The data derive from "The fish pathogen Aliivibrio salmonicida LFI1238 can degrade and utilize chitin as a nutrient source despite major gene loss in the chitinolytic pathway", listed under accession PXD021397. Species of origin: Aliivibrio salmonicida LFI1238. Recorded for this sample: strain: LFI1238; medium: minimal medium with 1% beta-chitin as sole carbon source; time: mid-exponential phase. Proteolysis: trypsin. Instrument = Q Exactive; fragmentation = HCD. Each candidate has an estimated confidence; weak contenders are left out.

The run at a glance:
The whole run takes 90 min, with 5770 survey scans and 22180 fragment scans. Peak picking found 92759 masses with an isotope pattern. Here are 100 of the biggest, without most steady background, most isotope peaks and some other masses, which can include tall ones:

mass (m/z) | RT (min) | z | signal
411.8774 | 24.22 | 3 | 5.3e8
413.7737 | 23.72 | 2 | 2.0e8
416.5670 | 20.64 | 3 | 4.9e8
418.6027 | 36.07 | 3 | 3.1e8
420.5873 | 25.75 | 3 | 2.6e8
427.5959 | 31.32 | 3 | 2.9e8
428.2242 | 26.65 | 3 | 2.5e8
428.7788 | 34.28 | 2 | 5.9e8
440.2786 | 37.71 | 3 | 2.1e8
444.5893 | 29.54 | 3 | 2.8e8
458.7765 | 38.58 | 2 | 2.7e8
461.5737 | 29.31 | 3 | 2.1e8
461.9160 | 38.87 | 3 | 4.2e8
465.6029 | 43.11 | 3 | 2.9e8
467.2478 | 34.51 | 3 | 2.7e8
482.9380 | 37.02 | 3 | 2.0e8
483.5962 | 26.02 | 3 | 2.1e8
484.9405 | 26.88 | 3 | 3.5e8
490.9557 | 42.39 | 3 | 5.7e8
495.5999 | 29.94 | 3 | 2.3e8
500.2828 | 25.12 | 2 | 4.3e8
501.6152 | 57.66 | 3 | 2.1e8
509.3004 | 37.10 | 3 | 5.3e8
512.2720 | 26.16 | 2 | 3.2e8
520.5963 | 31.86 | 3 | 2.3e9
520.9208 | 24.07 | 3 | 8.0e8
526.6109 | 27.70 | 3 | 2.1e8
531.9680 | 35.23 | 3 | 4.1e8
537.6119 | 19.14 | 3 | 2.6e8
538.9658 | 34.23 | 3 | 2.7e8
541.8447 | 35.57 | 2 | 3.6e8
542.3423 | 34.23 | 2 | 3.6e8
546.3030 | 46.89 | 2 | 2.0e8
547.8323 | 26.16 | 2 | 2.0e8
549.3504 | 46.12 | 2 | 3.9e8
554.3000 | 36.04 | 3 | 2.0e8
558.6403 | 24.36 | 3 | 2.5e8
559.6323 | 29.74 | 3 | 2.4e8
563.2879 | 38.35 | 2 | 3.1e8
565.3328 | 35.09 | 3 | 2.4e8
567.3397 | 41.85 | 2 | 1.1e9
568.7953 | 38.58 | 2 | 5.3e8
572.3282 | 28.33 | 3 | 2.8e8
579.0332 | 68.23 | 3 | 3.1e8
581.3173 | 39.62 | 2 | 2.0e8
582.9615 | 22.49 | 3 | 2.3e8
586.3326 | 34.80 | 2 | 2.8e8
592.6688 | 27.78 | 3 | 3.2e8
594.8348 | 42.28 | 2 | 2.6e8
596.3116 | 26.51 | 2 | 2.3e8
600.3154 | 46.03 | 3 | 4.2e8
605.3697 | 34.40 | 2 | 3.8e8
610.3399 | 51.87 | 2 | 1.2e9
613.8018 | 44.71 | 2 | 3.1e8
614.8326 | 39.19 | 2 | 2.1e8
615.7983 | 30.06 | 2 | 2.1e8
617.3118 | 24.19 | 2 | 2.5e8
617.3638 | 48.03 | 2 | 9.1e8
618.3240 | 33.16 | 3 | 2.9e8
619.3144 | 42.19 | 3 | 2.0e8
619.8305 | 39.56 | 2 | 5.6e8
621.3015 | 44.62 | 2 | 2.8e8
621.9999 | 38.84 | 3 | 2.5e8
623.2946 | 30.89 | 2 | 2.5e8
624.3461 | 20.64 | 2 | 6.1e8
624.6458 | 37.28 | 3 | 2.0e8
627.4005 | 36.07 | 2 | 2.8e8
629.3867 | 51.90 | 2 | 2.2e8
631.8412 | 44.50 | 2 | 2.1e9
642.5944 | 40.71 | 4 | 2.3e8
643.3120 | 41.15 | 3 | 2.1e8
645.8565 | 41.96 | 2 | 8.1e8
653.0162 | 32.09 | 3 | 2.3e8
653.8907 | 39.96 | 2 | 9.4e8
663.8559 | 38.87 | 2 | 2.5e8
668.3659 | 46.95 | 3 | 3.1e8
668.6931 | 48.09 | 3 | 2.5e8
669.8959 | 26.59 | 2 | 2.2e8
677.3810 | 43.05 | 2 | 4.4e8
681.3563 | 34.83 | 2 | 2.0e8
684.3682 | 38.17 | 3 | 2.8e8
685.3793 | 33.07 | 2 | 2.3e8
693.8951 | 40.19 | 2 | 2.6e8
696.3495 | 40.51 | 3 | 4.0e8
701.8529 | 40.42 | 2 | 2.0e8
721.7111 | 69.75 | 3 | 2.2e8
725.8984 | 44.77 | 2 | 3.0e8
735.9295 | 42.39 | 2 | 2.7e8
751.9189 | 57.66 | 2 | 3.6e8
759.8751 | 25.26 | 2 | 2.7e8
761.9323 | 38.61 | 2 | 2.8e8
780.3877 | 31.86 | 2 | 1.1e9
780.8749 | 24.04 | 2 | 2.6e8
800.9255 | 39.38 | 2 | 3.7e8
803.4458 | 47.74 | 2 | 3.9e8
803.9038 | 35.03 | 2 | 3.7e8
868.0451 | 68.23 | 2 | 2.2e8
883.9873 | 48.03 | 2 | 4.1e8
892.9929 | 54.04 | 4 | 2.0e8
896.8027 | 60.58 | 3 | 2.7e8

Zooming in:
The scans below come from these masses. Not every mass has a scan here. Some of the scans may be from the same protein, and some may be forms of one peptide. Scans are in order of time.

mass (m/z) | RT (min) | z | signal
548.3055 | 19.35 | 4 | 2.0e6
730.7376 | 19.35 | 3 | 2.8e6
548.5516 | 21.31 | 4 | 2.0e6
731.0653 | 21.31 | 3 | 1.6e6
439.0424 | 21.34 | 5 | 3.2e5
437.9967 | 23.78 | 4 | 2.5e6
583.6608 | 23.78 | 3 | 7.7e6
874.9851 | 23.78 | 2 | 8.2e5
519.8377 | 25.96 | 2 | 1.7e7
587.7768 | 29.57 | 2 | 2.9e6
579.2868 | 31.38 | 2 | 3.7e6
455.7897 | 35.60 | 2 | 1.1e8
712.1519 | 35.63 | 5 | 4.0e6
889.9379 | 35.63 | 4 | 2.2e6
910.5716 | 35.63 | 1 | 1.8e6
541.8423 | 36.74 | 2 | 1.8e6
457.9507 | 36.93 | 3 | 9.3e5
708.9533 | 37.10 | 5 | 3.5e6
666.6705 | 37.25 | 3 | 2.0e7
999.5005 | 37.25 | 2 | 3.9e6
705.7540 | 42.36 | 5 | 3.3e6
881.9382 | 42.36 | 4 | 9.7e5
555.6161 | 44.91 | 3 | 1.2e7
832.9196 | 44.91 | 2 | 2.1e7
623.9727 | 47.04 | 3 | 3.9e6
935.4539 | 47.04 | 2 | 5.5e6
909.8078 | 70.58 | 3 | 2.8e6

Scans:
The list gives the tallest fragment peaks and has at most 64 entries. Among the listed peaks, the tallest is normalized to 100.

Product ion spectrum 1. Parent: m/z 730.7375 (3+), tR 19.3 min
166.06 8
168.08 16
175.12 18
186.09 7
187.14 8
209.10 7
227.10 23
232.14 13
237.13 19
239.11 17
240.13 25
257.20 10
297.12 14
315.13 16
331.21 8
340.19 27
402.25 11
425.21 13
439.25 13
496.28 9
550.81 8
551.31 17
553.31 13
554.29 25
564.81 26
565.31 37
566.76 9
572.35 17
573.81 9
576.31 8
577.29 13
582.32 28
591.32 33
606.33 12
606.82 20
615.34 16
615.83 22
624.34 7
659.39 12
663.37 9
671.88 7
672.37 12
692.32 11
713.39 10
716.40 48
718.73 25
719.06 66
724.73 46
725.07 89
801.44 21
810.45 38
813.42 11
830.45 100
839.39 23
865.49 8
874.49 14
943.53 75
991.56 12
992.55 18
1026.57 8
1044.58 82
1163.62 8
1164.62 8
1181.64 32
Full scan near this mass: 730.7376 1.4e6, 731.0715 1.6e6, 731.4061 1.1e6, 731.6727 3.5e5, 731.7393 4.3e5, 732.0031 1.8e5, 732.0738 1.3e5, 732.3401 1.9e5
Explained peaks:
  168.08 b2-H2O
  175.12 y1
  186.09 b2
  227.10 int. PE
  232.14 y2
  237.13 int. VH
  239.11 int. HT
  257.20 int. KK
  297.12 b3-H2O
  315.13 b3
  331.21 y3
  340.19 int. PEL
  402.25 y4
  425.21 b4-H2O
  439.25 int. PELV
  496.28 b9-H2O 2+
  553.31 b5-H2O
  554.29 b5-NH3
  564.81 b10-H2O 2+
  565.31 b10-NH3 2+
  572.35 y6
  573.81 b10 2+
  576.31 int. PELVH
  582.32 y12-H2O 2+
  591.32 y12 2+
  615.34 b11-H2O 2+
  615.83 b11-NH3 2+
  624.34 b11 2+
  659.39 y7
  671.88 b12-H2O 2+
  672.37 b12-NH3 2+
  716.40 y8
  724.73 precursor-H2O 3+
  725.07 precursor-NH3 3+
  801.44 y16-H2O 2+
  810.45 y16 2+
  813.42 y9-NH3
  830.45 y9
  865.49 y17-H2O 2+
  874.49 y17 2+
  943.53 y10
  991.56 b9-H2O
  992.55 b9-NH3
  1026.57 y11-H2O
  1044.58 y11
  1163.62 y12-H2O
  1164.62 y12-H2O iso1
  1181.64 y12
Peptide call: QGEKKPELVHTLNGSGLAVGR
Confidence in the match: confident
From: Serine--tRNA ligase (serS, B6ENN5)

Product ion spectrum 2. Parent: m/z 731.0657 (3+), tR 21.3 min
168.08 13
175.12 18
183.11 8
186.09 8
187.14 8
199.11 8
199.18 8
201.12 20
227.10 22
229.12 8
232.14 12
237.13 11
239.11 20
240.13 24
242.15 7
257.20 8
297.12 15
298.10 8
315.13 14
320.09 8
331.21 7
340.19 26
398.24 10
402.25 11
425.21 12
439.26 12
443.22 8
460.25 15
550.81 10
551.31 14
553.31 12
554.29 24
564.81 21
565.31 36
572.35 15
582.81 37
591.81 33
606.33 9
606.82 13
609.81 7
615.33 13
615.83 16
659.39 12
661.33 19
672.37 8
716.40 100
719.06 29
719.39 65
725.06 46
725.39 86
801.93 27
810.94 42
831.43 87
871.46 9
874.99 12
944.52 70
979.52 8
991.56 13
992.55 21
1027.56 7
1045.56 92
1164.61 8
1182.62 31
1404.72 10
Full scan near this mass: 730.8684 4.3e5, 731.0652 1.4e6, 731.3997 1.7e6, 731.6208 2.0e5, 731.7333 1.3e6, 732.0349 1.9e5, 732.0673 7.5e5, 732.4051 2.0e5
Compared with scan 1, this peptide measures about 0.98 Da heavier. Shared peaks include scan 1's b3, y1, y2, y3, y4, y6, y7 and y8. Moved by the same mass, divided by the ion's charge: scan 1's y9 to 831.43, y10 to 944.52, y11 to 1045.56, y12 to 1182.62, y12 2+ to 591.81.
Explained peaks:
  168.08 b2-H2O
  175.12 y1
  186.09 b2
  199.11 int. PE-CO
  201.12 int. LN[Deamidated]-CO
  227.10 int. PE
  229.12 int. LN[Deamidated]
  232.14 y2
  237.13 int. VH
  239.11 int. HT
  242.15 int. GLA
  257.20 int. KK
  297.12 b3-H2O
  298.10 b3-NH3
  315.13 b3
  331.21 y3
  340.19 int. PEL
  402.25 y4
  425.21 b4-H2O
  439.26 int. PELV
  443.22 b4
  553.31 b5-H2O
  554.29 b5-NH3
  564.81 b10-H2O 2+
  565.31 b10-NH3 2+
  572.35 y6
  582.81 y12-H2O 2+
  591.81 y12 2+
  615.33 b11-H2O 2+
  615.83 b11-NH3 2+
  659.39 y7
  672.37 b12-NH3 2+
  716.40 y8
  725.06 precursor-H2O 3+
  725.39 precursor-NH3 3+
  801.93 y16-H2O 2+
  810.94 y16 2+
  831.43 y9
  874.99 y17 2+
  944.52 y10
  991.56 b9-H2O
  992.55 b9-NH3
  1027.56 y11-H2O
  1045.56 y11
  1164.61 y12-H2O
  1182.62 y12
Peptide call: QGEKKPELVHTLN[Deamidated]GSGLAVGR
Confidence in the match: confident
From: Serine--tRNA ligase (serS, B6ENN5)

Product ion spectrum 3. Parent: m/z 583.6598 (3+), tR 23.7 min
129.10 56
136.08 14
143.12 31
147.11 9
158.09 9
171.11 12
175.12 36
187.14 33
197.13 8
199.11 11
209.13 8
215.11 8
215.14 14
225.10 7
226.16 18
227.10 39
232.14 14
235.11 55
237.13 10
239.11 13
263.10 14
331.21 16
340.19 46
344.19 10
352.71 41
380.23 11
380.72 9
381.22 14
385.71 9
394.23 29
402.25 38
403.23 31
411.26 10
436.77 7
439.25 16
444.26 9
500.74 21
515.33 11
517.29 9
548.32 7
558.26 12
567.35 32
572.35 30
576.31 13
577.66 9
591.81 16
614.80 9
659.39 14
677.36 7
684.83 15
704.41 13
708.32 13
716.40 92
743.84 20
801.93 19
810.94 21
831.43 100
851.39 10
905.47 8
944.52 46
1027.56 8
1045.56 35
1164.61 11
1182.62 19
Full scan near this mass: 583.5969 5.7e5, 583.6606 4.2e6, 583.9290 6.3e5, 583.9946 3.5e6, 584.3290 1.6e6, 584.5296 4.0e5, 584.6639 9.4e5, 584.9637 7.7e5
Against scan 2, this peptide measures about 442.22 Da lighter. The peaks in common include that scan's y6, y8, y9, y10, y11, y12, y12 2+ and y16 2+.
Explained peaks:
  143.12 int. GL-CO
  158.09 y1-NH3
  171.11 int. GL
  175.12 y1
  187.14 int. TL-CO
  197.13 int. TL-H2O
  199.11 int. PE-CO
  209.13 b2-NH3
  215.11 y2-NH3
  215.14 int. TL
  226.16 b2
  227.10 int. PE
  232.14 y2
  237.13 int. VH
  239.11 int. HT
  331.21 y3
  340.19 int. PEL
  344.19 b6-NH3 2+
  352.71 b6 2+
  394.23 b7-H2O 2+
  402.25 y4
  403.23 b7 2+
  439.25 int. PELV
  515.33 y5
  517.29 b9 2+
  567.35 b5
  572.35 y6
  576.31 int. PELVH
  577.66 precursor-H2O 3+
  591.81 y12 2+
  677.36 int. PELVHT
  704.41 b6
  716.40 y8
  801.93 y16-H2O 2+
  810.94 y16 2+
  831.43 y9
  944.52 y10
  1027.56 y11-H2O
  1045.56 y11
  1164.61 y12-H2O
  1182.62 y12
Peptide call: KPELVHTLN[Deamidated]GSGLAVGR
Confidence in the match: confident
From: Serine--tRNA ligase (serS, B6ENN5)

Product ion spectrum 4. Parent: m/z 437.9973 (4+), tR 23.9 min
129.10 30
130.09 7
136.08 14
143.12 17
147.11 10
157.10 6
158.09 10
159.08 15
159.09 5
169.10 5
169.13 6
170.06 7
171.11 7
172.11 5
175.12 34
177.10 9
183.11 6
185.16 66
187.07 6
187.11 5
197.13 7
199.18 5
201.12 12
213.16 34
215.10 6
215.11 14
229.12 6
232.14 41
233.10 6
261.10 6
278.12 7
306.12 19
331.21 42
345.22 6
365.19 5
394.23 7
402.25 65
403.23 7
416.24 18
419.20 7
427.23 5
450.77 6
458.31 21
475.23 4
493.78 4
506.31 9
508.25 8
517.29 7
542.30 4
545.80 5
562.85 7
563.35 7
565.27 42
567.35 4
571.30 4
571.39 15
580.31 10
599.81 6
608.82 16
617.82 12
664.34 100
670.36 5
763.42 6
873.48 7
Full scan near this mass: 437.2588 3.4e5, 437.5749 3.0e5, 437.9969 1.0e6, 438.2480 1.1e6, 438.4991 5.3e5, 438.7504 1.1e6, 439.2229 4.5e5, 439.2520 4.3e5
The same neutral mass as scan 3, at another charge and at about the same time. Recurring here: that scan's b5, b7 2+, b9 2+, y1, y2, y3 and y4.
Explained peaks:
  158.09 y1-NH3
  169.10 b3-H2O 2+
  175.12 y1
  215.11 y2-NH3
  232.14 y2
  331.21 y3
  394.23 b7-H2O 2+
  402.25 y4
  403.23 b7 2+
  450.77 b8-H2O 2+
  517.29 b9 2+
  545.80 b10 2+
  567.35 b5
  580.31 b11-H2O 2+
  608.82 b12-H2O 2+
  617.82 b12 2+
Peptide call: KPELVHTLN[Deamidated]GSGLAVGR
Confidence in the match: probable
From: Serine--tRNA ligase (serS, B6ENN5)

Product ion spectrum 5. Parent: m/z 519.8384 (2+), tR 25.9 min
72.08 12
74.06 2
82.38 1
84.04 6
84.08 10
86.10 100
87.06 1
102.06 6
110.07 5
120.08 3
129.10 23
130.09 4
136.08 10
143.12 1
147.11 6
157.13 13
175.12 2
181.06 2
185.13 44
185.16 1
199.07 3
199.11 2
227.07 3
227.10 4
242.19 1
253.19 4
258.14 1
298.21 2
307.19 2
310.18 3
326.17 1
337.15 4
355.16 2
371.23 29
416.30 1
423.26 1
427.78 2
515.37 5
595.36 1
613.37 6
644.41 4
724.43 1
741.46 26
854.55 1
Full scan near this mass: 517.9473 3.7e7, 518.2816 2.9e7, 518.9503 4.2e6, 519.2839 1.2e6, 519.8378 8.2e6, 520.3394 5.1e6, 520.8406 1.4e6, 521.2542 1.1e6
Explained peaks:
  72.08 immonium V
  84.04 immonium E-H2O
  84.08 immonium K-NH3
  86.10 immonium L/I
  102.06 immonium E
  129.10 y1-H2O
  130.09 y1-NH3
  147.11 y1
  157.13 a2
  185.13 b2
  199.11 int. PE-CO
  227.10 int. PE
  298.21 b3
  326.17 int. PEV
  371.23 y6 2+
  416.30 y3
  427.78 y7 2+
  515.37 y4
  595.36 int. PEVLR
  644.41 y5
  724.43 y6-NH3
  741.46 y6
  854.55 y7
Peptide call: IAIPEVLRK
Confidence in the match: confident
From: Serine--tRNA ligase (serS, B6ENN5)

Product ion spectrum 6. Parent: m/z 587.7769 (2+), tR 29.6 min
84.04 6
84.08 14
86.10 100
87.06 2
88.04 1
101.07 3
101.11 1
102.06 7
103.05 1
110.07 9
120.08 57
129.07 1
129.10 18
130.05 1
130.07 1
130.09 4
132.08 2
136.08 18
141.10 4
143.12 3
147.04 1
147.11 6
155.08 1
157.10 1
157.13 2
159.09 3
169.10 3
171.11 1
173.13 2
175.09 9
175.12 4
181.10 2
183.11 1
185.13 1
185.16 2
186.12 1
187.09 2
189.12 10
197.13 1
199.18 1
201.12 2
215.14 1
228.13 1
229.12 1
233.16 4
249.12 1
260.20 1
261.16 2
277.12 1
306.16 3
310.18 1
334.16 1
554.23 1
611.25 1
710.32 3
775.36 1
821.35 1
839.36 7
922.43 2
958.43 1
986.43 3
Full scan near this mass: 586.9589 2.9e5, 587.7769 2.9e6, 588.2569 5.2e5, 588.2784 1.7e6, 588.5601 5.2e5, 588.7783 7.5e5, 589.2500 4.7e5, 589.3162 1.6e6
Explained peaks:
  84.04 immonium E-H2O
  84.08 immonium K-NH3
  86.10 immonium L/I
  101.11 a1
  102.06 immonium E
  120.08 immonium F
  129.10 int. GV-CO
  136.08 immonium Y
  157.10 int. GV
  171.11 y2-H2O
  189.12 y2
  201.12 int. VE-CO
  229.12 int. VE
  233.16 int. FI-CO
  249.12 int. EF-CO
  261.16 int. FI
  277.12 int. EF
  554.23 b4
  611.25 b5
  710.32 b6
  775.36 b7-CH4SO
  821.35 b7-H2O
  839.36 b7
  922.43 b8-CH4SO
  958.43 a8
  986.43 b8
Peptide call: KYM[Oxidation]N[Deamidated]GVEFIG
Confidence in the match: possible
From: Serine--tRNA ligase (serS, B6ENN5), if the peptide is right

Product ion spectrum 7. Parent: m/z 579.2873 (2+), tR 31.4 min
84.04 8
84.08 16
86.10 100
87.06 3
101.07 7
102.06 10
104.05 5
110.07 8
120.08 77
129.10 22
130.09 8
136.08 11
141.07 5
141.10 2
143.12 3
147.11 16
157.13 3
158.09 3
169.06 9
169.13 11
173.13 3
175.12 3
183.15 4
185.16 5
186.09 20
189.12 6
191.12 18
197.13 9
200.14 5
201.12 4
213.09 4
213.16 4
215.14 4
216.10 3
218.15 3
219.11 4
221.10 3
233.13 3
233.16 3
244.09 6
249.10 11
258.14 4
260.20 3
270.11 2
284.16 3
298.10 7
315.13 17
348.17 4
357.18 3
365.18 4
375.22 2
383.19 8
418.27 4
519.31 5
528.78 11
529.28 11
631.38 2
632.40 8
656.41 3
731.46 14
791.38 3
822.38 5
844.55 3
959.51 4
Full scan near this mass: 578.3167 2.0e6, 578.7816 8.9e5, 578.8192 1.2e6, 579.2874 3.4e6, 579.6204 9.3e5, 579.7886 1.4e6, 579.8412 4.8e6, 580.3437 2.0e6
Explained peaks: nothing assigned
Peptide call: not identified
A peptide near this m/z would explain some peaks: ANEIVLTSLAK, 2+, precursor 579.84. Ions: y1 147.11, b2 186.09, y2 218.15, b3 315.13, y4 418.27, y5 519.31, y6 632.40, y7 731.46, y8 844.55

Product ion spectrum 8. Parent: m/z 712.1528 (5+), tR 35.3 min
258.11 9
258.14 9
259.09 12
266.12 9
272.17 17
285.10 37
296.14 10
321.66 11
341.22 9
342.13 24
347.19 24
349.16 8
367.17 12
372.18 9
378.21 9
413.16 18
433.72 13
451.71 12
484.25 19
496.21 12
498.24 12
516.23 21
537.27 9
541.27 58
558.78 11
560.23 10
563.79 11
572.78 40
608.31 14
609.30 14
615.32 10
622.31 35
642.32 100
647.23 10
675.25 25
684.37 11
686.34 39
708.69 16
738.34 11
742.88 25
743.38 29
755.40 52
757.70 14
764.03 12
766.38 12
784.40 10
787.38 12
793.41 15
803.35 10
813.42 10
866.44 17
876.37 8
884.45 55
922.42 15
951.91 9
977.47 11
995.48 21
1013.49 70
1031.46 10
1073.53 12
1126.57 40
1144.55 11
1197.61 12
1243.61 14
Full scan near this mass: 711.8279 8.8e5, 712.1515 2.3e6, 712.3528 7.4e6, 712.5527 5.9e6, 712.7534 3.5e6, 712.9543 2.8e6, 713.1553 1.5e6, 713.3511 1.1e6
Explained peaks:
  258.14 y2-H2O
  259.09 int. EE
  266.12 int. HQ
  285.10 b2
  296.14 int. TGH
  321.66 y6 2+
  341.22 int. LVQ
  342.13 int. PED
  347.19 y3
  349.16 b3-CH4SO
  367.17 int. TGHA
  372.18 int. LEE
  378.21 y7 2+
  413.16 b3
  433.72 y8-H2O 2+
  451.71 b7 2+
  484.25 y4
  498.24 y9-H2O 2+
  516.23 b8 2+
  541.27 y5
  560.23 b4
  563.79 y10 2+
  572.78 b9 2+
  622.31 b10 2+
  642.32 y6
  647.23 int. PEDSM[Oxidation]A
  675.25 b5
  686.34 b11 2+
  742.88 b12 2+
  743.38 b12 2+ iso1
  755.40 y7
  784.40 b13-H2O 2+
  787.38 b20 3+
  793.41 b13 2+
  803.35 b6
  866.44 y8-H2O
  884.45 y8
  922.42 y17 2+
  977.47 y18-H2O 2+
  995.48 y9-H2O
  1013.49 y9
  1031.46 b8
  1126.57 y10
  1144.55 b9
  1197.61 y11
  1243.61 b10
Peptide call: M[Oxidation]HQFDKVELVQITKPEDSM[Oxidation]AALEELTGHAEK
Confidence in the match: confident
From: Serine--tRNA ligase (serS, B6ENN5)

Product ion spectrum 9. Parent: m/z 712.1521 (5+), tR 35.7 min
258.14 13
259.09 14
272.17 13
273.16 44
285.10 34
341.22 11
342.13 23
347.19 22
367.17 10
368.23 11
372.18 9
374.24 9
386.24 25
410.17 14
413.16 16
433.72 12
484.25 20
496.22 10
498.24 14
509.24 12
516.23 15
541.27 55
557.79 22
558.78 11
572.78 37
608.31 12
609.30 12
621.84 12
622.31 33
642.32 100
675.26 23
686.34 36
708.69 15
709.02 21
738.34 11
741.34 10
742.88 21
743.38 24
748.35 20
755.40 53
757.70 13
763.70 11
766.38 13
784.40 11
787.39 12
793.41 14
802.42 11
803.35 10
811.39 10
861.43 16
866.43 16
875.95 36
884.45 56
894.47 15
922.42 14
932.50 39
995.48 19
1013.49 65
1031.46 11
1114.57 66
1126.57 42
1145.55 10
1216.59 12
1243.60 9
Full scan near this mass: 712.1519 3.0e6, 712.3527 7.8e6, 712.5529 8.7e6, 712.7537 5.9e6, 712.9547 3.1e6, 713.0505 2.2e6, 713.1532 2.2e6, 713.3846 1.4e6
The same precursor as scan 8 and at about the same time. The peaks in common include scan 8's y4, y5, y6, y7, y8, y9, y10 and y17 2+.
Explained peaks:
  258.14 y2-H2O
  259.09 int. EE
  285.10 b2
  341.22 int. LVQ
  342.13 int. PED
  347.19 y3
  367.17 int. TGHA
  372.18 int. LEE
  413.16 b3
  433.72 y8-H2O 2+
  484.25 y4
  498.24 y9-H2O 2+
  516.23 b8 2+
  541.27 y5
  572.78 b9 2+
  622.31 b10 2+
  642.32 y6
  675.26 b5
  686.34 b11 2+
  742.88 b12 2+
  743.38 b12 2+ iso1
  755.40 y7
  763.70 b19 3+
  784.40 b13-H2O 2+
  787.39 b20 3+
  793.41 b13 2+
  803.35 b6
  866.43 y8-H2O
  884.45 y8
  922.42 y17 2+
  995.48 y9-H2O
  1013.49 y9
  1031.46 b8
  1126.57 y10
  1243.60 b10
Peptide call: M[Oxidation]HQFDKVELVQITKPEDSM[Oxidation]AALEELTGHAEK
Confidence in the match: confident
From: Serine--tRNA ligase (serS, B6ENN5)

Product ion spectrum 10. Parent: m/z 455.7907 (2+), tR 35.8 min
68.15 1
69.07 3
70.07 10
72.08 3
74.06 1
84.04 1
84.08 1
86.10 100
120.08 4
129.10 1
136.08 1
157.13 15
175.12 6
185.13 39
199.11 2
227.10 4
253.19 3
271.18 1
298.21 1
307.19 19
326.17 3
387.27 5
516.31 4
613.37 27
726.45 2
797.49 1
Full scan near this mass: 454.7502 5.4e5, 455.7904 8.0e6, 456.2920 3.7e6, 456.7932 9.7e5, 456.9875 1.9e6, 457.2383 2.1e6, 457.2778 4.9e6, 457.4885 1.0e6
Compared with scan 5, this peptide measures about 128.10 Da lighter. Recurring here: that scan's b2 and b3. Shifted by that mass, divided by the ion's charge: that scan's y4 to 387.27 (y3 here), y5 to 516.31 (y4 here), y6 to 613.37 (y5 here), y6 2+ to 307.19 (y5 2+ here), y7 to 726.45 (y6 here).
Explained peaks:
  70.07 immonium P
  72.08 immonium V
  84.04 immonium E-H2O
  86.10 immonium L/I
  157.13 a2
  175.12 y1
  185.13 b2
  199.11 int. PE-CO
  227.10 int. PE
  271.18 y2-NH3
  298.21 b3
  307.19 y5 2+
  326.17 int. PEV
  387.27 y3
  516.31 y4
  613.37 y5
  726.45 y6
  797.49 y7
Peptide call: IAIPEVLR
Confidence in the match: confident
From: Serine--tRNA ligase (serS, B6ENN5)

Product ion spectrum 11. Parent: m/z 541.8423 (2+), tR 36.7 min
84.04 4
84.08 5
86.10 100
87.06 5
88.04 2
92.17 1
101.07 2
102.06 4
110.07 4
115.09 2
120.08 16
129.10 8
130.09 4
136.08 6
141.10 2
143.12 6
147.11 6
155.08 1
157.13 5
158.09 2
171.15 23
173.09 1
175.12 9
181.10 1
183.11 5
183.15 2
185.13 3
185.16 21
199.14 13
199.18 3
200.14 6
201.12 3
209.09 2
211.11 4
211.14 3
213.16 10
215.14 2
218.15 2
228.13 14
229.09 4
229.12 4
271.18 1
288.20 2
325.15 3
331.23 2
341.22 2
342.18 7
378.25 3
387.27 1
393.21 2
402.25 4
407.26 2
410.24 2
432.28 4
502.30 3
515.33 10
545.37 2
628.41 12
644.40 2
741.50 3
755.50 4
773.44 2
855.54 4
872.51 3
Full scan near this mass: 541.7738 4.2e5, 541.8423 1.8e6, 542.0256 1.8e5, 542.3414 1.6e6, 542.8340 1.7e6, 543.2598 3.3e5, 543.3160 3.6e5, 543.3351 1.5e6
Explained peaks:
  86.10 immonium L/I
  87.06 immonium N
  158.09 y1-NH3
  175.12 y1
  200.14 a2
  211.11 b2-NH3
  228.13 b2
  229.09 int. NN
  271.18 y2-NH3
  288.20 y2
  325.15 b3-NH3
  341.22 int. NLL
  342.18 b3
  402.25 y3
  515.33 y4
  628.41 y5
  741.50 y6
  855.54 y7
Peptide call: INNLLINLR
Confidence in the match: probable
From: Transcriptional regulator, response regulator (VSAL_II0723, B6ERZ3)
Probable second peptide in the scan: VVEPLITLAK, 2+, precursor 541.84. Ions: y1 147.11, b2 199.14, y2 218.15, y3 331.23, y4 432.28, y5 545.37, y7 755.50

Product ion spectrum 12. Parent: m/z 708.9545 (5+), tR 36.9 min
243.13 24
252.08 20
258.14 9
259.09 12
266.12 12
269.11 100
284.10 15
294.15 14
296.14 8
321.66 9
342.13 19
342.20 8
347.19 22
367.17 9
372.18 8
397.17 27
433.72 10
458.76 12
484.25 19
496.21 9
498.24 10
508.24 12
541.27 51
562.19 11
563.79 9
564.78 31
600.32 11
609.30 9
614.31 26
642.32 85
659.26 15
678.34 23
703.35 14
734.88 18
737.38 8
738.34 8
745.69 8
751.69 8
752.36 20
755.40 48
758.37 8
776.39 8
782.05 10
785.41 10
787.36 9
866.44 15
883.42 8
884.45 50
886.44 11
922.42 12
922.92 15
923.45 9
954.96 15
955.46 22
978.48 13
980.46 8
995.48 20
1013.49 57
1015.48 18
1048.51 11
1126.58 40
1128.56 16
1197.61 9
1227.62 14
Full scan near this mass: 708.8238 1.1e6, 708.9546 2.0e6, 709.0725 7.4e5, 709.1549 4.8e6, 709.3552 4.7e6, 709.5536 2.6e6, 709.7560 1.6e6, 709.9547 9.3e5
Relative to scan 9, the neutral mass is about 15.99 Da lighter. Recurring here: scan 9's y4, y5, y6, y7, y8, y9, y10 and y17 2+. Moved by the same mass, divided by the ion's charge: scan 9's b2 to 269.11, b3 to 397.17, b5 to 659.26, b6 to 787.36, b8 2+ to 508.24.
Explained peaks:
  243.13 int. EL
  258.14 y2-H2O
  259.09 int. EE
  266.12 int. HQ
  269.11 b2
  296.14 int. TGH
  321.66 y6 2+
  342.13 int. PED
  342.20 int. VEL
  347.19 y3
  367.17 int. TGHA
  372.18 int. LEE
  397.17 b3
  433.72 y8-H2O 2+
  484.25 y4
  498.24 y9-H2O 2+
  508.24 b8 2+
  541.27 y5
  563.79 y10 2+
  564.78 b9 2+
  614.31 b10 2+
  642.32 y6
  659.26 b5
  678.34 b11 2+
  734.88 b12 2+
  755.40 y7
  758.37 b19 3+
  782.05 b20 3+
  785.41 b13 2+
  787.36 b6
  866.44 y8-H2O
  884.45 y8
  922.42 y17 2+
  922.92 y17 2+ iso1
  995.48 y9-H2O
  1013.49 y9
  1126.58 y10
  1128.56 b9
  1197.61 y11
  1227.62 b10
Peptide call: MHQFDKVELVQITKPEDSM[Oxidation]AALEELTGHAEK
Confidence in the match: confident
From: Serine--tRNA ligase (serS, B6ENN5)

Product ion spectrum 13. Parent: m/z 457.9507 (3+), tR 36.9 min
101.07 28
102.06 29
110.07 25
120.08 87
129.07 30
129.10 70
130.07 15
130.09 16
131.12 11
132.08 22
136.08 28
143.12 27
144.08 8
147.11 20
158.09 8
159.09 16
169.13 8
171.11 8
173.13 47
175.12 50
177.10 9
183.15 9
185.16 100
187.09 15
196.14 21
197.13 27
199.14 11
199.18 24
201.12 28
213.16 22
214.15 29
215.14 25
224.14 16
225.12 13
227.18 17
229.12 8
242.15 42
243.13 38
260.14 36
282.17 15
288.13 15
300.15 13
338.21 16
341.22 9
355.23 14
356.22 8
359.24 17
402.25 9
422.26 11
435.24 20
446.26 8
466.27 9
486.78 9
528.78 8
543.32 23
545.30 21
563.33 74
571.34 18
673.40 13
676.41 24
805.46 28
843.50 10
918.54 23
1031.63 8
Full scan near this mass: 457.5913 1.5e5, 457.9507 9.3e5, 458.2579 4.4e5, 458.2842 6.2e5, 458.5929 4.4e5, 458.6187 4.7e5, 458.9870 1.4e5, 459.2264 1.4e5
Explained peaks:
  101.07 immonium Q
  102.06 immonium E
  129.10 y1-H2O
  130.09 y1-NH3
  136.08 immonium Y
  147.11 y1
  185.16 a2
  213.16 b2
  282.17 y4 2+
  338.21 int. LLE-H2O
  341.22 b3
  355.23 int. LQL
  356.22 int. LLE
  466.27 y3
  563.33 y4
  571.34 y9-H2O 2+
  676.41 y5
  805.46 y6
  918.54 y7
  1031.63 y8
Peptide call: VLQLLELPYRK
Confidence in the match: confident
From: Serine--tRNA ligase (serS, B6ENN5)

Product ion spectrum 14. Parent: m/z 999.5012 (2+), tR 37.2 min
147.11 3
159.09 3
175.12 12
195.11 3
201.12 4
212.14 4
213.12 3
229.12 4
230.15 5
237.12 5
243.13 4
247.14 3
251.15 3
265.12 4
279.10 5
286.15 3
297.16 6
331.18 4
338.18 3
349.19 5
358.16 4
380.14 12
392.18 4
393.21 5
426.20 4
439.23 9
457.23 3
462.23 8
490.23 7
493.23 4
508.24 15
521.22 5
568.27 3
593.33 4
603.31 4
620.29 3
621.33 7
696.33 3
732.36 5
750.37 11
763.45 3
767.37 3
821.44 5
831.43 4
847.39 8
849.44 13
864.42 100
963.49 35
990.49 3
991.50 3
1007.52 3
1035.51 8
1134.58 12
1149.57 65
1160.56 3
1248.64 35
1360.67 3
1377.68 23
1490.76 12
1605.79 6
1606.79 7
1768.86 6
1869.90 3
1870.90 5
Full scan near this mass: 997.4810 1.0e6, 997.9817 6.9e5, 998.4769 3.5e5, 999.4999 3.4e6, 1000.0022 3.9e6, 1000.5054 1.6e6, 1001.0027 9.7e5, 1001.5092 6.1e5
Explained peaks:
  159.09 immonium W
  175.12 y1
  201.12 int. DL-CO
  212.14 b2-H2O
  213.12 b2-NH3
  229.12 int. DL
  230.15 b2
  237.12 int. TY-CO
  243.13 int. LE
  265.12 int. TY
  279.10 int. YD
  286.15 int. VW
  297.16 int. PAQ
  338.18 y2
  358.16 int. DLE
  380.14 int. TYD
  392.18 int. YDL
  393.21 b3
  426.20 int. PAQE
  439.23 y3
  457.23 int. DLEV
  490.23 b4-H2O
  493.23 int. TYDL
  508.24 b4
  521.22 int. YDLE
  568.27 y4
  593.33 a5
  603.31 b5-H2O
  621.33 b5
  696.33 y5
  732.36 b6-H2O
  750.37 b6
  767.37 y6
  821.44 a7
  831.43 b7-H2O
  847.39 y7-NH3
  849.44 b7
  864.42 y7
  963.49 y8
  990.49 precursor-H2O 2+
  1007.52 a8
  1035.51 b8
  1134.58 b9
  1149.57 y9
  1248.64 y10
  1377.68 y11
  1490.76 y12
  1605.79 y13
  1606.79 y13 iso1
  1768.86 y14
  1869.90 y15
  1870.90 y15 iso1
Peptide call: KTYDLEVWVPAQETYR
Confidence in the match: confident
From: Serine--tRNA ligase (serS, B6ENN5)

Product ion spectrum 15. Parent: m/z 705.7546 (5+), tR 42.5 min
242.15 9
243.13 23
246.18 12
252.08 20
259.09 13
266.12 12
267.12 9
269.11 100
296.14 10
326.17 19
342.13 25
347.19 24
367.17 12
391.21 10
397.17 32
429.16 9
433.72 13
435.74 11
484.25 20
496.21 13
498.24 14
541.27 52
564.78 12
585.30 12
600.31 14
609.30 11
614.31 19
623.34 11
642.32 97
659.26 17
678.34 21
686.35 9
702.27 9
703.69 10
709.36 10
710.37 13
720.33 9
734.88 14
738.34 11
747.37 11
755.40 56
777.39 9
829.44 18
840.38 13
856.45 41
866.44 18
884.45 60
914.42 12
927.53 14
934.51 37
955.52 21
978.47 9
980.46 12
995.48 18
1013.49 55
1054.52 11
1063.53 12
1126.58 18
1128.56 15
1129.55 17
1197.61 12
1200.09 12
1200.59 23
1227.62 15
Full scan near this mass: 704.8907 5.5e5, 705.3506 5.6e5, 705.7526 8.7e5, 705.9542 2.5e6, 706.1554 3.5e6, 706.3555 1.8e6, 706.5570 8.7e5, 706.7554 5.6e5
Relative to scan 12, the neutral mass is about 16.00 Da lighter. The peaks in common include scan 12's y4, y5, y6, y7, y8, y9, y10 and y11. Shifted by that mass, divided by the ion's charge: scan 12's y17 2+ to 914.42.
Explained peaks:
  242.15 int. QI
  243.13 int. EL
  259.09 int. EE
  266.12 int. HQ
  269.11 b2
  296.14 int. TGH
  342.13 int. PED
  347.19 y3
  367.17 int. TGHA
  397.17 b3
  429.16 int. PEDS
  433.72 y8-H2O 2+
  484.25 y4
  498.24 y9-H2O 2+
  541.27 y5
  564.78 b9 2+
  614.31 b10 2+
  642.32 y6
  659.26 b5
  678.34 b11 2+
  709.36 b18 3+
  734.88 b12 2+
  755.40 y7
  866.44 y8-H2O
  884.45 y8
  914.42 y17 2+
  978.47 y18 2+
  1013.49 y9
  1054.52 b18-H2O 2+
  1063.53 b18 2+
  1126.58 y10
  1128.56 b9
  1129.55 b9 iso1
  1197.61 y11
  1200.09 b21 2+
  1200.59 b21 2+ iso1
  1227.62 b10
Peptide call: MHQFDKVELVQITKPEDSMAALEELTGHAEK
Confidence in the match: confident
From: Serine--tRNA ligase (serS, B6ENN5)

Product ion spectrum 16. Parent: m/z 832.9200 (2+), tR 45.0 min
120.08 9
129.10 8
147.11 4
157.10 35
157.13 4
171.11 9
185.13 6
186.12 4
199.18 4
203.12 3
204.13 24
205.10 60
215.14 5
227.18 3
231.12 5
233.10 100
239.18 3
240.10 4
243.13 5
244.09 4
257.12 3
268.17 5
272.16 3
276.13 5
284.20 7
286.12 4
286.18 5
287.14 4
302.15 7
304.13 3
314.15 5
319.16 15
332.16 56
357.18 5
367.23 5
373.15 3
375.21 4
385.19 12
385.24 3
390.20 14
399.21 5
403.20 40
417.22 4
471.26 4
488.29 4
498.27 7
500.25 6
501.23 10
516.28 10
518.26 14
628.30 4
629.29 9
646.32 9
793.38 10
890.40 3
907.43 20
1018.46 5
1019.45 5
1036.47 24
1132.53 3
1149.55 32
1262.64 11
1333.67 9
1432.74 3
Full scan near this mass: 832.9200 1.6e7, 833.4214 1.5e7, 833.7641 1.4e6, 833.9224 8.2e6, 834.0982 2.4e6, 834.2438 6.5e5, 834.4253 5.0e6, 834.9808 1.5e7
Explained peaks:
  120.08 immonium F
  129.10 y1-H2O
  147.11 y1
  157.13 int. AI-CO
  171.11 int. VA
  185.13 int. AI
  186.12 y2-H2O
  199.18 int. IL-CO
  203.12 int. MV-CO
  204.13 y2
  205.10 a2
  215.14 int. LE-CO
  227.18 int. IL
  231.12 int. MV
  233.10 b2
  243.13 int. LE
  244.09 int. EN
  257.12 int. QQ
  276.13 int. FQ
  284.20 int. VAI
  302.15 int. MVA
  314.15 b3-H2O
  319.16 y3
  332.16 b3
  357.18 int. LEN
  375.21 a4
  385.19 b4-H2O
  390.20 y4
  403.20 b4
  488.29 a5
  498.27 b5-H2O
  500.25 y5-H2O
  501.23 y5-NH3
  516.28 b5
  518.26 y5
  628.30 y6-H2O
  629.29 y6-NH3
  646.32 y6
  793.38 y7
  890.40 y8-NH3
  907.43 y8
  1018.46 y9-H2O
  1019.45 y9-NH3
  1036.47 y9
  1132.53 y10-NH3
  1149.55 y10
  1262.64 y11
  1333.67 y12
  1432.74 y13
Peptide call: TMVAILENFQQADGK
Confidence in the match: confident
From: Serine--tRNA ligase (serS, B6ENN5)

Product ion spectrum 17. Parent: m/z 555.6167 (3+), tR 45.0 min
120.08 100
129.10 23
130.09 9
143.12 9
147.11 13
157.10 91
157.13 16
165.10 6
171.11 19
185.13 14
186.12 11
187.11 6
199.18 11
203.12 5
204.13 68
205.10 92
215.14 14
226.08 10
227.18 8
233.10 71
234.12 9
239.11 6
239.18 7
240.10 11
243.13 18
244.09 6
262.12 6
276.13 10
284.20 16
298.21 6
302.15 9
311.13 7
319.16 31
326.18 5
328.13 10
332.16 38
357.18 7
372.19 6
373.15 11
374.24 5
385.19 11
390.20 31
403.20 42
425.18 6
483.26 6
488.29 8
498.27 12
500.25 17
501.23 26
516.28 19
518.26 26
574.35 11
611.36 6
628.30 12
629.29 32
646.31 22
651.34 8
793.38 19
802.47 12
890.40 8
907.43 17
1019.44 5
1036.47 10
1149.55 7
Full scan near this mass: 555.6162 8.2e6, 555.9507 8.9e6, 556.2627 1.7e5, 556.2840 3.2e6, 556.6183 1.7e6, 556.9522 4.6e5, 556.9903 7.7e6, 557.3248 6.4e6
The same neutral mass as scan 16, in a different charge state and at about the same time. The peaks in common include that scan's y3, y4, y5, y6, y7, y8, y9 and y10.
Explained peaks:
  120.08 immonium F
  129.10 y1-H2O
  130.09 y1-NH3
  143.12 int. VA-CO
  147.11 y1
  157.13 int. AI-CO
  171.11 int. VA
  185.13 int. AI
  186.12 y2-H2O
  187.11 y2-NH3
  199.18 int. IL-CO
  204.13 y2
  205.10 a2
  215.14 int. LE-CO
  226.08 int. EN-H2O
  227.18 int. IL
  233.10 b2
  234.12 int. NF-CO
  243.13 int. LE
  244.09 int. EN
  262.12 int. NF
  276.13 int. FQ
  284.20 int. VAI
  298.21 int. AIL
  302.15 int. MVA
  319.16 y3
  332.16 b3
  357.18 int. LEN
  372.19 y4-H2O
  385.19 b4-H2O
  390.20 y4
  403.20 b4
  488.29 a5
  498.27 b5-H2O
  500.25 y5-H2O
  501.23 y5-NH3
  516.28 b5
  518.26 y5
  611.36 b6-H2O
  628.30 y6-H2O
  629.29 y6-NH3
  646.31 y6
  793.38 y7
  890.40 y8-NH3
  907.43 y8
  1019.44 y9-NH3
  1036.47 y9
  1149.55 y10
Peptide call: TMVAILENFQQADGK
Confidence in the match: confident
From: Serine--tRNA ligase (serS, B6ENN5)

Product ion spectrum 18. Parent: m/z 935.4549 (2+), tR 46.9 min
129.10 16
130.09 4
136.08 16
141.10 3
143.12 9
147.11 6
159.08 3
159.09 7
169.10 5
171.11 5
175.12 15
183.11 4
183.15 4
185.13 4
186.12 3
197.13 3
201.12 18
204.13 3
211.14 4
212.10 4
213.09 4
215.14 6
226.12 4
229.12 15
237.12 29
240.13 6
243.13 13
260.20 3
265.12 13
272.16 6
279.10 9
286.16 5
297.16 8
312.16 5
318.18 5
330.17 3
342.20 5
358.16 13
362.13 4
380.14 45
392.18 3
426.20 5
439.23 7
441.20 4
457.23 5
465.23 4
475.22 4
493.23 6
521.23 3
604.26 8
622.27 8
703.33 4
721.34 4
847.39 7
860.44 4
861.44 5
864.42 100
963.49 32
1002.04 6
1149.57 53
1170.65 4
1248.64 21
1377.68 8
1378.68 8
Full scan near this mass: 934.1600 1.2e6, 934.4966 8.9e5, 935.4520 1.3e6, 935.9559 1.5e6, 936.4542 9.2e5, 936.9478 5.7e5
Compared with scan 14, the neutral mass is about 128.09 Da lighter. Shared peaks include that scan's y1, y3, y7, y8, y9, y10 and y11. Shifted by that mass: scan 14's b3 to 265.12 (b2 here), b4 to 380.14 (b3 here), b5 to 493.23 (b4 here), b6 to 622.27 (b5 here), b7 to 721.34 (b6 here).
Explained peaks:
  136.08 immonium Y
  141.10 int. PA-CO
  159.09 immonium W
  169.10 int. PA
  175.12 y1
  197.13 int. VP
  201.12 int. DL-CO
  215.14 int. LE-CO
  229.12 int. DL
  237.12 a2
  243.13 int. LE
  265.12 b2
  279.10 int. YD
  286.16 int. VW
  297.16 int. PAQ
  342.20 int. LEV
  358.16 int. DLE
  362.13 b3-H2O
  380.14 b3
  392.18 int. YDL
  426.20 int. PAQE
  439.23 y3
  457.23 int. DLEV
  465.23 a4
  475.22 b4-H2O
  493.23 b4
  521.23 int. YDLE
  604.26 b5-H2O
  622.27 b5
  703.33 b6-H2O
  721.34 b6
  847.39 y7-NH3
  864.42 y7
  963.49 y8
  1149.57 y9
  1248.64 y10
  1377.68 y11
  1378.68 y11 iso1
Peptide call: TYDLEVWVPAQETYR
Confidence in the match: confident
From: Serine--tRNA ligase (serS, B6ENN5)

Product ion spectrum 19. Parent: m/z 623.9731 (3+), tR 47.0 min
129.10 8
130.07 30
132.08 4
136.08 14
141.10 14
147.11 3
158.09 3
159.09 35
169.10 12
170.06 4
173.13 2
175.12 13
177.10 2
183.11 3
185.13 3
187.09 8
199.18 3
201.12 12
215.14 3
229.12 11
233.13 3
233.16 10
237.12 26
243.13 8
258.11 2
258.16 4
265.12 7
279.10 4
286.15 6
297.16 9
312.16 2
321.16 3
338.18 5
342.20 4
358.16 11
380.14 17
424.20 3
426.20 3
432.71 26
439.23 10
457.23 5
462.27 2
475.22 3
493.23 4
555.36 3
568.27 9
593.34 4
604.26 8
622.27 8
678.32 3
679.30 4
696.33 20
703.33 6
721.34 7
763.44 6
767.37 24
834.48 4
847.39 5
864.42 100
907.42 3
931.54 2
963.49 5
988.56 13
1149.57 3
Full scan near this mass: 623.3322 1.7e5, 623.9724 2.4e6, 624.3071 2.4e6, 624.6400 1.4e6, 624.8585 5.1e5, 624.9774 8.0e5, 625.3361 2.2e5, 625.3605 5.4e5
The same neutral mass as scan 18, in a different charge state and at about the same time. Shared peaks include that scan's b4, b5, b6, y1, y3, y7, y8 and y9.
Explained peaks:
  136.08 immonium Y
  141.10 int. PA-CO
  158.09 y1-NH3
  159.09 immonium W
  169.10 int. PA
  175.12 y1
  201.12 int. DL-CO
  215.14 int. LE-CO
  229.12 int. DL
  237.12 a2
  243.13 int. LE
  258.11 int. QE
  258.16 int. VW-CO
  265.12 b2
  279.10 int. YD
  286.15 int. VW
  297.16 int. PAQ
  321.16 y2-NH3
  338.18 y2
  342.20 int. LEV
  358.16 int. DLE
  380.14 b3
  424.20 y7-NH3 2+
  426.20 int. PAQE
  432.71 y7 2+
  439.23 y3
  457.23 int. DLEV
  475.22 b4-H2O
  493.23 b4
  568.27 y4
  604.26 b5-H2O
  622.27 b5
  678.32 y5-H2O
  679.30 y5-NH3
  696.33 y5
  703.33 b6-H2O
  721.34 b6
  767.37 y6
  847.39 y7-NH3
  864.42 y7
  907.42 b7
  963.49 y8
  1149.57 y9
Peptide call: TYDLEVWVPAQETYR
Confidence in the match: confident
From: Serine--tRNA ligase (serS, B6ENN5)
Probable second peptide in the scan: FIGPAGLLAAYR, 2+, precursor 624.86. Ions: y5 593.34, y7 763.44, y8 834.48, y10 988.56

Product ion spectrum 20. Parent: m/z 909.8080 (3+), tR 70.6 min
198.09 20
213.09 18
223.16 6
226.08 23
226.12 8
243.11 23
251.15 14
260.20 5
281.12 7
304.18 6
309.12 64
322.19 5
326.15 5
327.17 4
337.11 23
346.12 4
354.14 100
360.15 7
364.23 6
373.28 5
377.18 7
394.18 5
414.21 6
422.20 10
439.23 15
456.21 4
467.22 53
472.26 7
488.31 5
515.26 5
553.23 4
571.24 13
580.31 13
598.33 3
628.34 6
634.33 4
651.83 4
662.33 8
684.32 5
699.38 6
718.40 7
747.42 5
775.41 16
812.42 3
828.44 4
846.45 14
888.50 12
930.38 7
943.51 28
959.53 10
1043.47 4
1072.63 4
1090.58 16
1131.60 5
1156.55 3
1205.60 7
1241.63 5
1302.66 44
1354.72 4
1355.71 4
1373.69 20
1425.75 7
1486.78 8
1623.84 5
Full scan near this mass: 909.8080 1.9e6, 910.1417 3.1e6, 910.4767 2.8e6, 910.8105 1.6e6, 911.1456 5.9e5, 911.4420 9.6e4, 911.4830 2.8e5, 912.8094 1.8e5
Explained peaks: nothing assigned
Peptide call: no confident match

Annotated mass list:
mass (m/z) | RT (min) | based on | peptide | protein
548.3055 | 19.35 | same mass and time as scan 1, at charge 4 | QGEKKPELVHTLNGSGLAVGR | serS
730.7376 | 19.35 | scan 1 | QGEKKPELVHTLNGSGLAVGR | serS
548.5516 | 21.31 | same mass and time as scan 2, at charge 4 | QGEKKPELVHTLN[Deamidated]GSGLAVGR | serS
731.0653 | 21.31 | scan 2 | QGEKKPELVHTLN[Deamidated]GSGLAVGR | serS
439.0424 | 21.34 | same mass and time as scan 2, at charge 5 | QGEKKPELVHTLN[Deamidated]GSGLAVGR | serS
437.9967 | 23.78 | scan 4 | KPELVHTLN[Deamidated]GSGLAVGR | serS
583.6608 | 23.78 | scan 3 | KPELVHTLN[Deamidated]GSGLAVGR | serS
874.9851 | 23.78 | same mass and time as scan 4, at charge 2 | KPELVHTLN[Deamidated]GSGLAVGR | serS
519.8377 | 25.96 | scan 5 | IAIPEVLRK | serS
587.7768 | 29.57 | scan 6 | KYM[Oxidation]N[Deamidated]GVEFIG (uncertain) | serS, if the peptide is right
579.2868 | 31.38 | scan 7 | unknown | -
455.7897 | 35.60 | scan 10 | IAIPEVLR | serS
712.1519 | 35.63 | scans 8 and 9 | M[Oxidation]HQFDKVELVQITKPEDSM[Oxidation]AALEELTGHAEK | serS
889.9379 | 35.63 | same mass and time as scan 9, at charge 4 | M[Oxidation]HQFDKVELVQITKPEDSM[Oxidation]AALEELTGHAEK | serS
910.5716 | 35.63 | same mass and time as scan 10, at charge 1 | IAIPEVLR | serS
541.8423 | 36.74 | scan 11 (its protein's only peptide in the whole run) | INNLLINLR | Transcriptional regulator, response regulator (B6ERZ3) (rests on one peptide)
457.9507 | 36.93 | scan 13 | VLQLLELPYRK | serS
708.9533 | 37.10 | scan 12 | MHQFDKVELVQITKPEDSM[Oxidation]AALEELTGHAEK | serS
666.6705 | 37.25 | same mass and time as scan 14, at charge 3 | KTYDLEVWVPAQETYR | serS
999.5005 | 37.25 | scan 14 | KTYDLEVWVPAQETYR | serS
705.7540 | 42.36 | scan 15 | MHQFDKVELVQITKPEDSMAALEELTGHAEK | serS
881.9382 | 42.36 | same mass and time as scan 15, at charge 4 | MHQFDKVELVQITKPEDSMAALEELTGHAEK | serS
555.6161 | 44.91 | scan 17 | TMVAILENFQQADGK | serS
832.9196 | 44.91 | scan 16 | TMVAILENFQQADGK | serS
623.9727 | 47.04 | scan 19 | TYDLEVWVPAQETYR | serS
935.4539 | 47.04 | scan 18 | TYDLEVWVPAQETYR | serS
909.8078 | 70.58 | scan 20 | unknown | -

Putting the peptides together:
- Scans 1, 2, 3, 4, 5, 8, 9, 10, 12, 13, 14, 15, 16, 17, 18 and 19: 9 peptides of Serine--tRNA ligase (serS, B6ENN5). These scans cover residues 289-330, 344-359 and 382-426 of its 435 residues. Scan 6 may belong here too.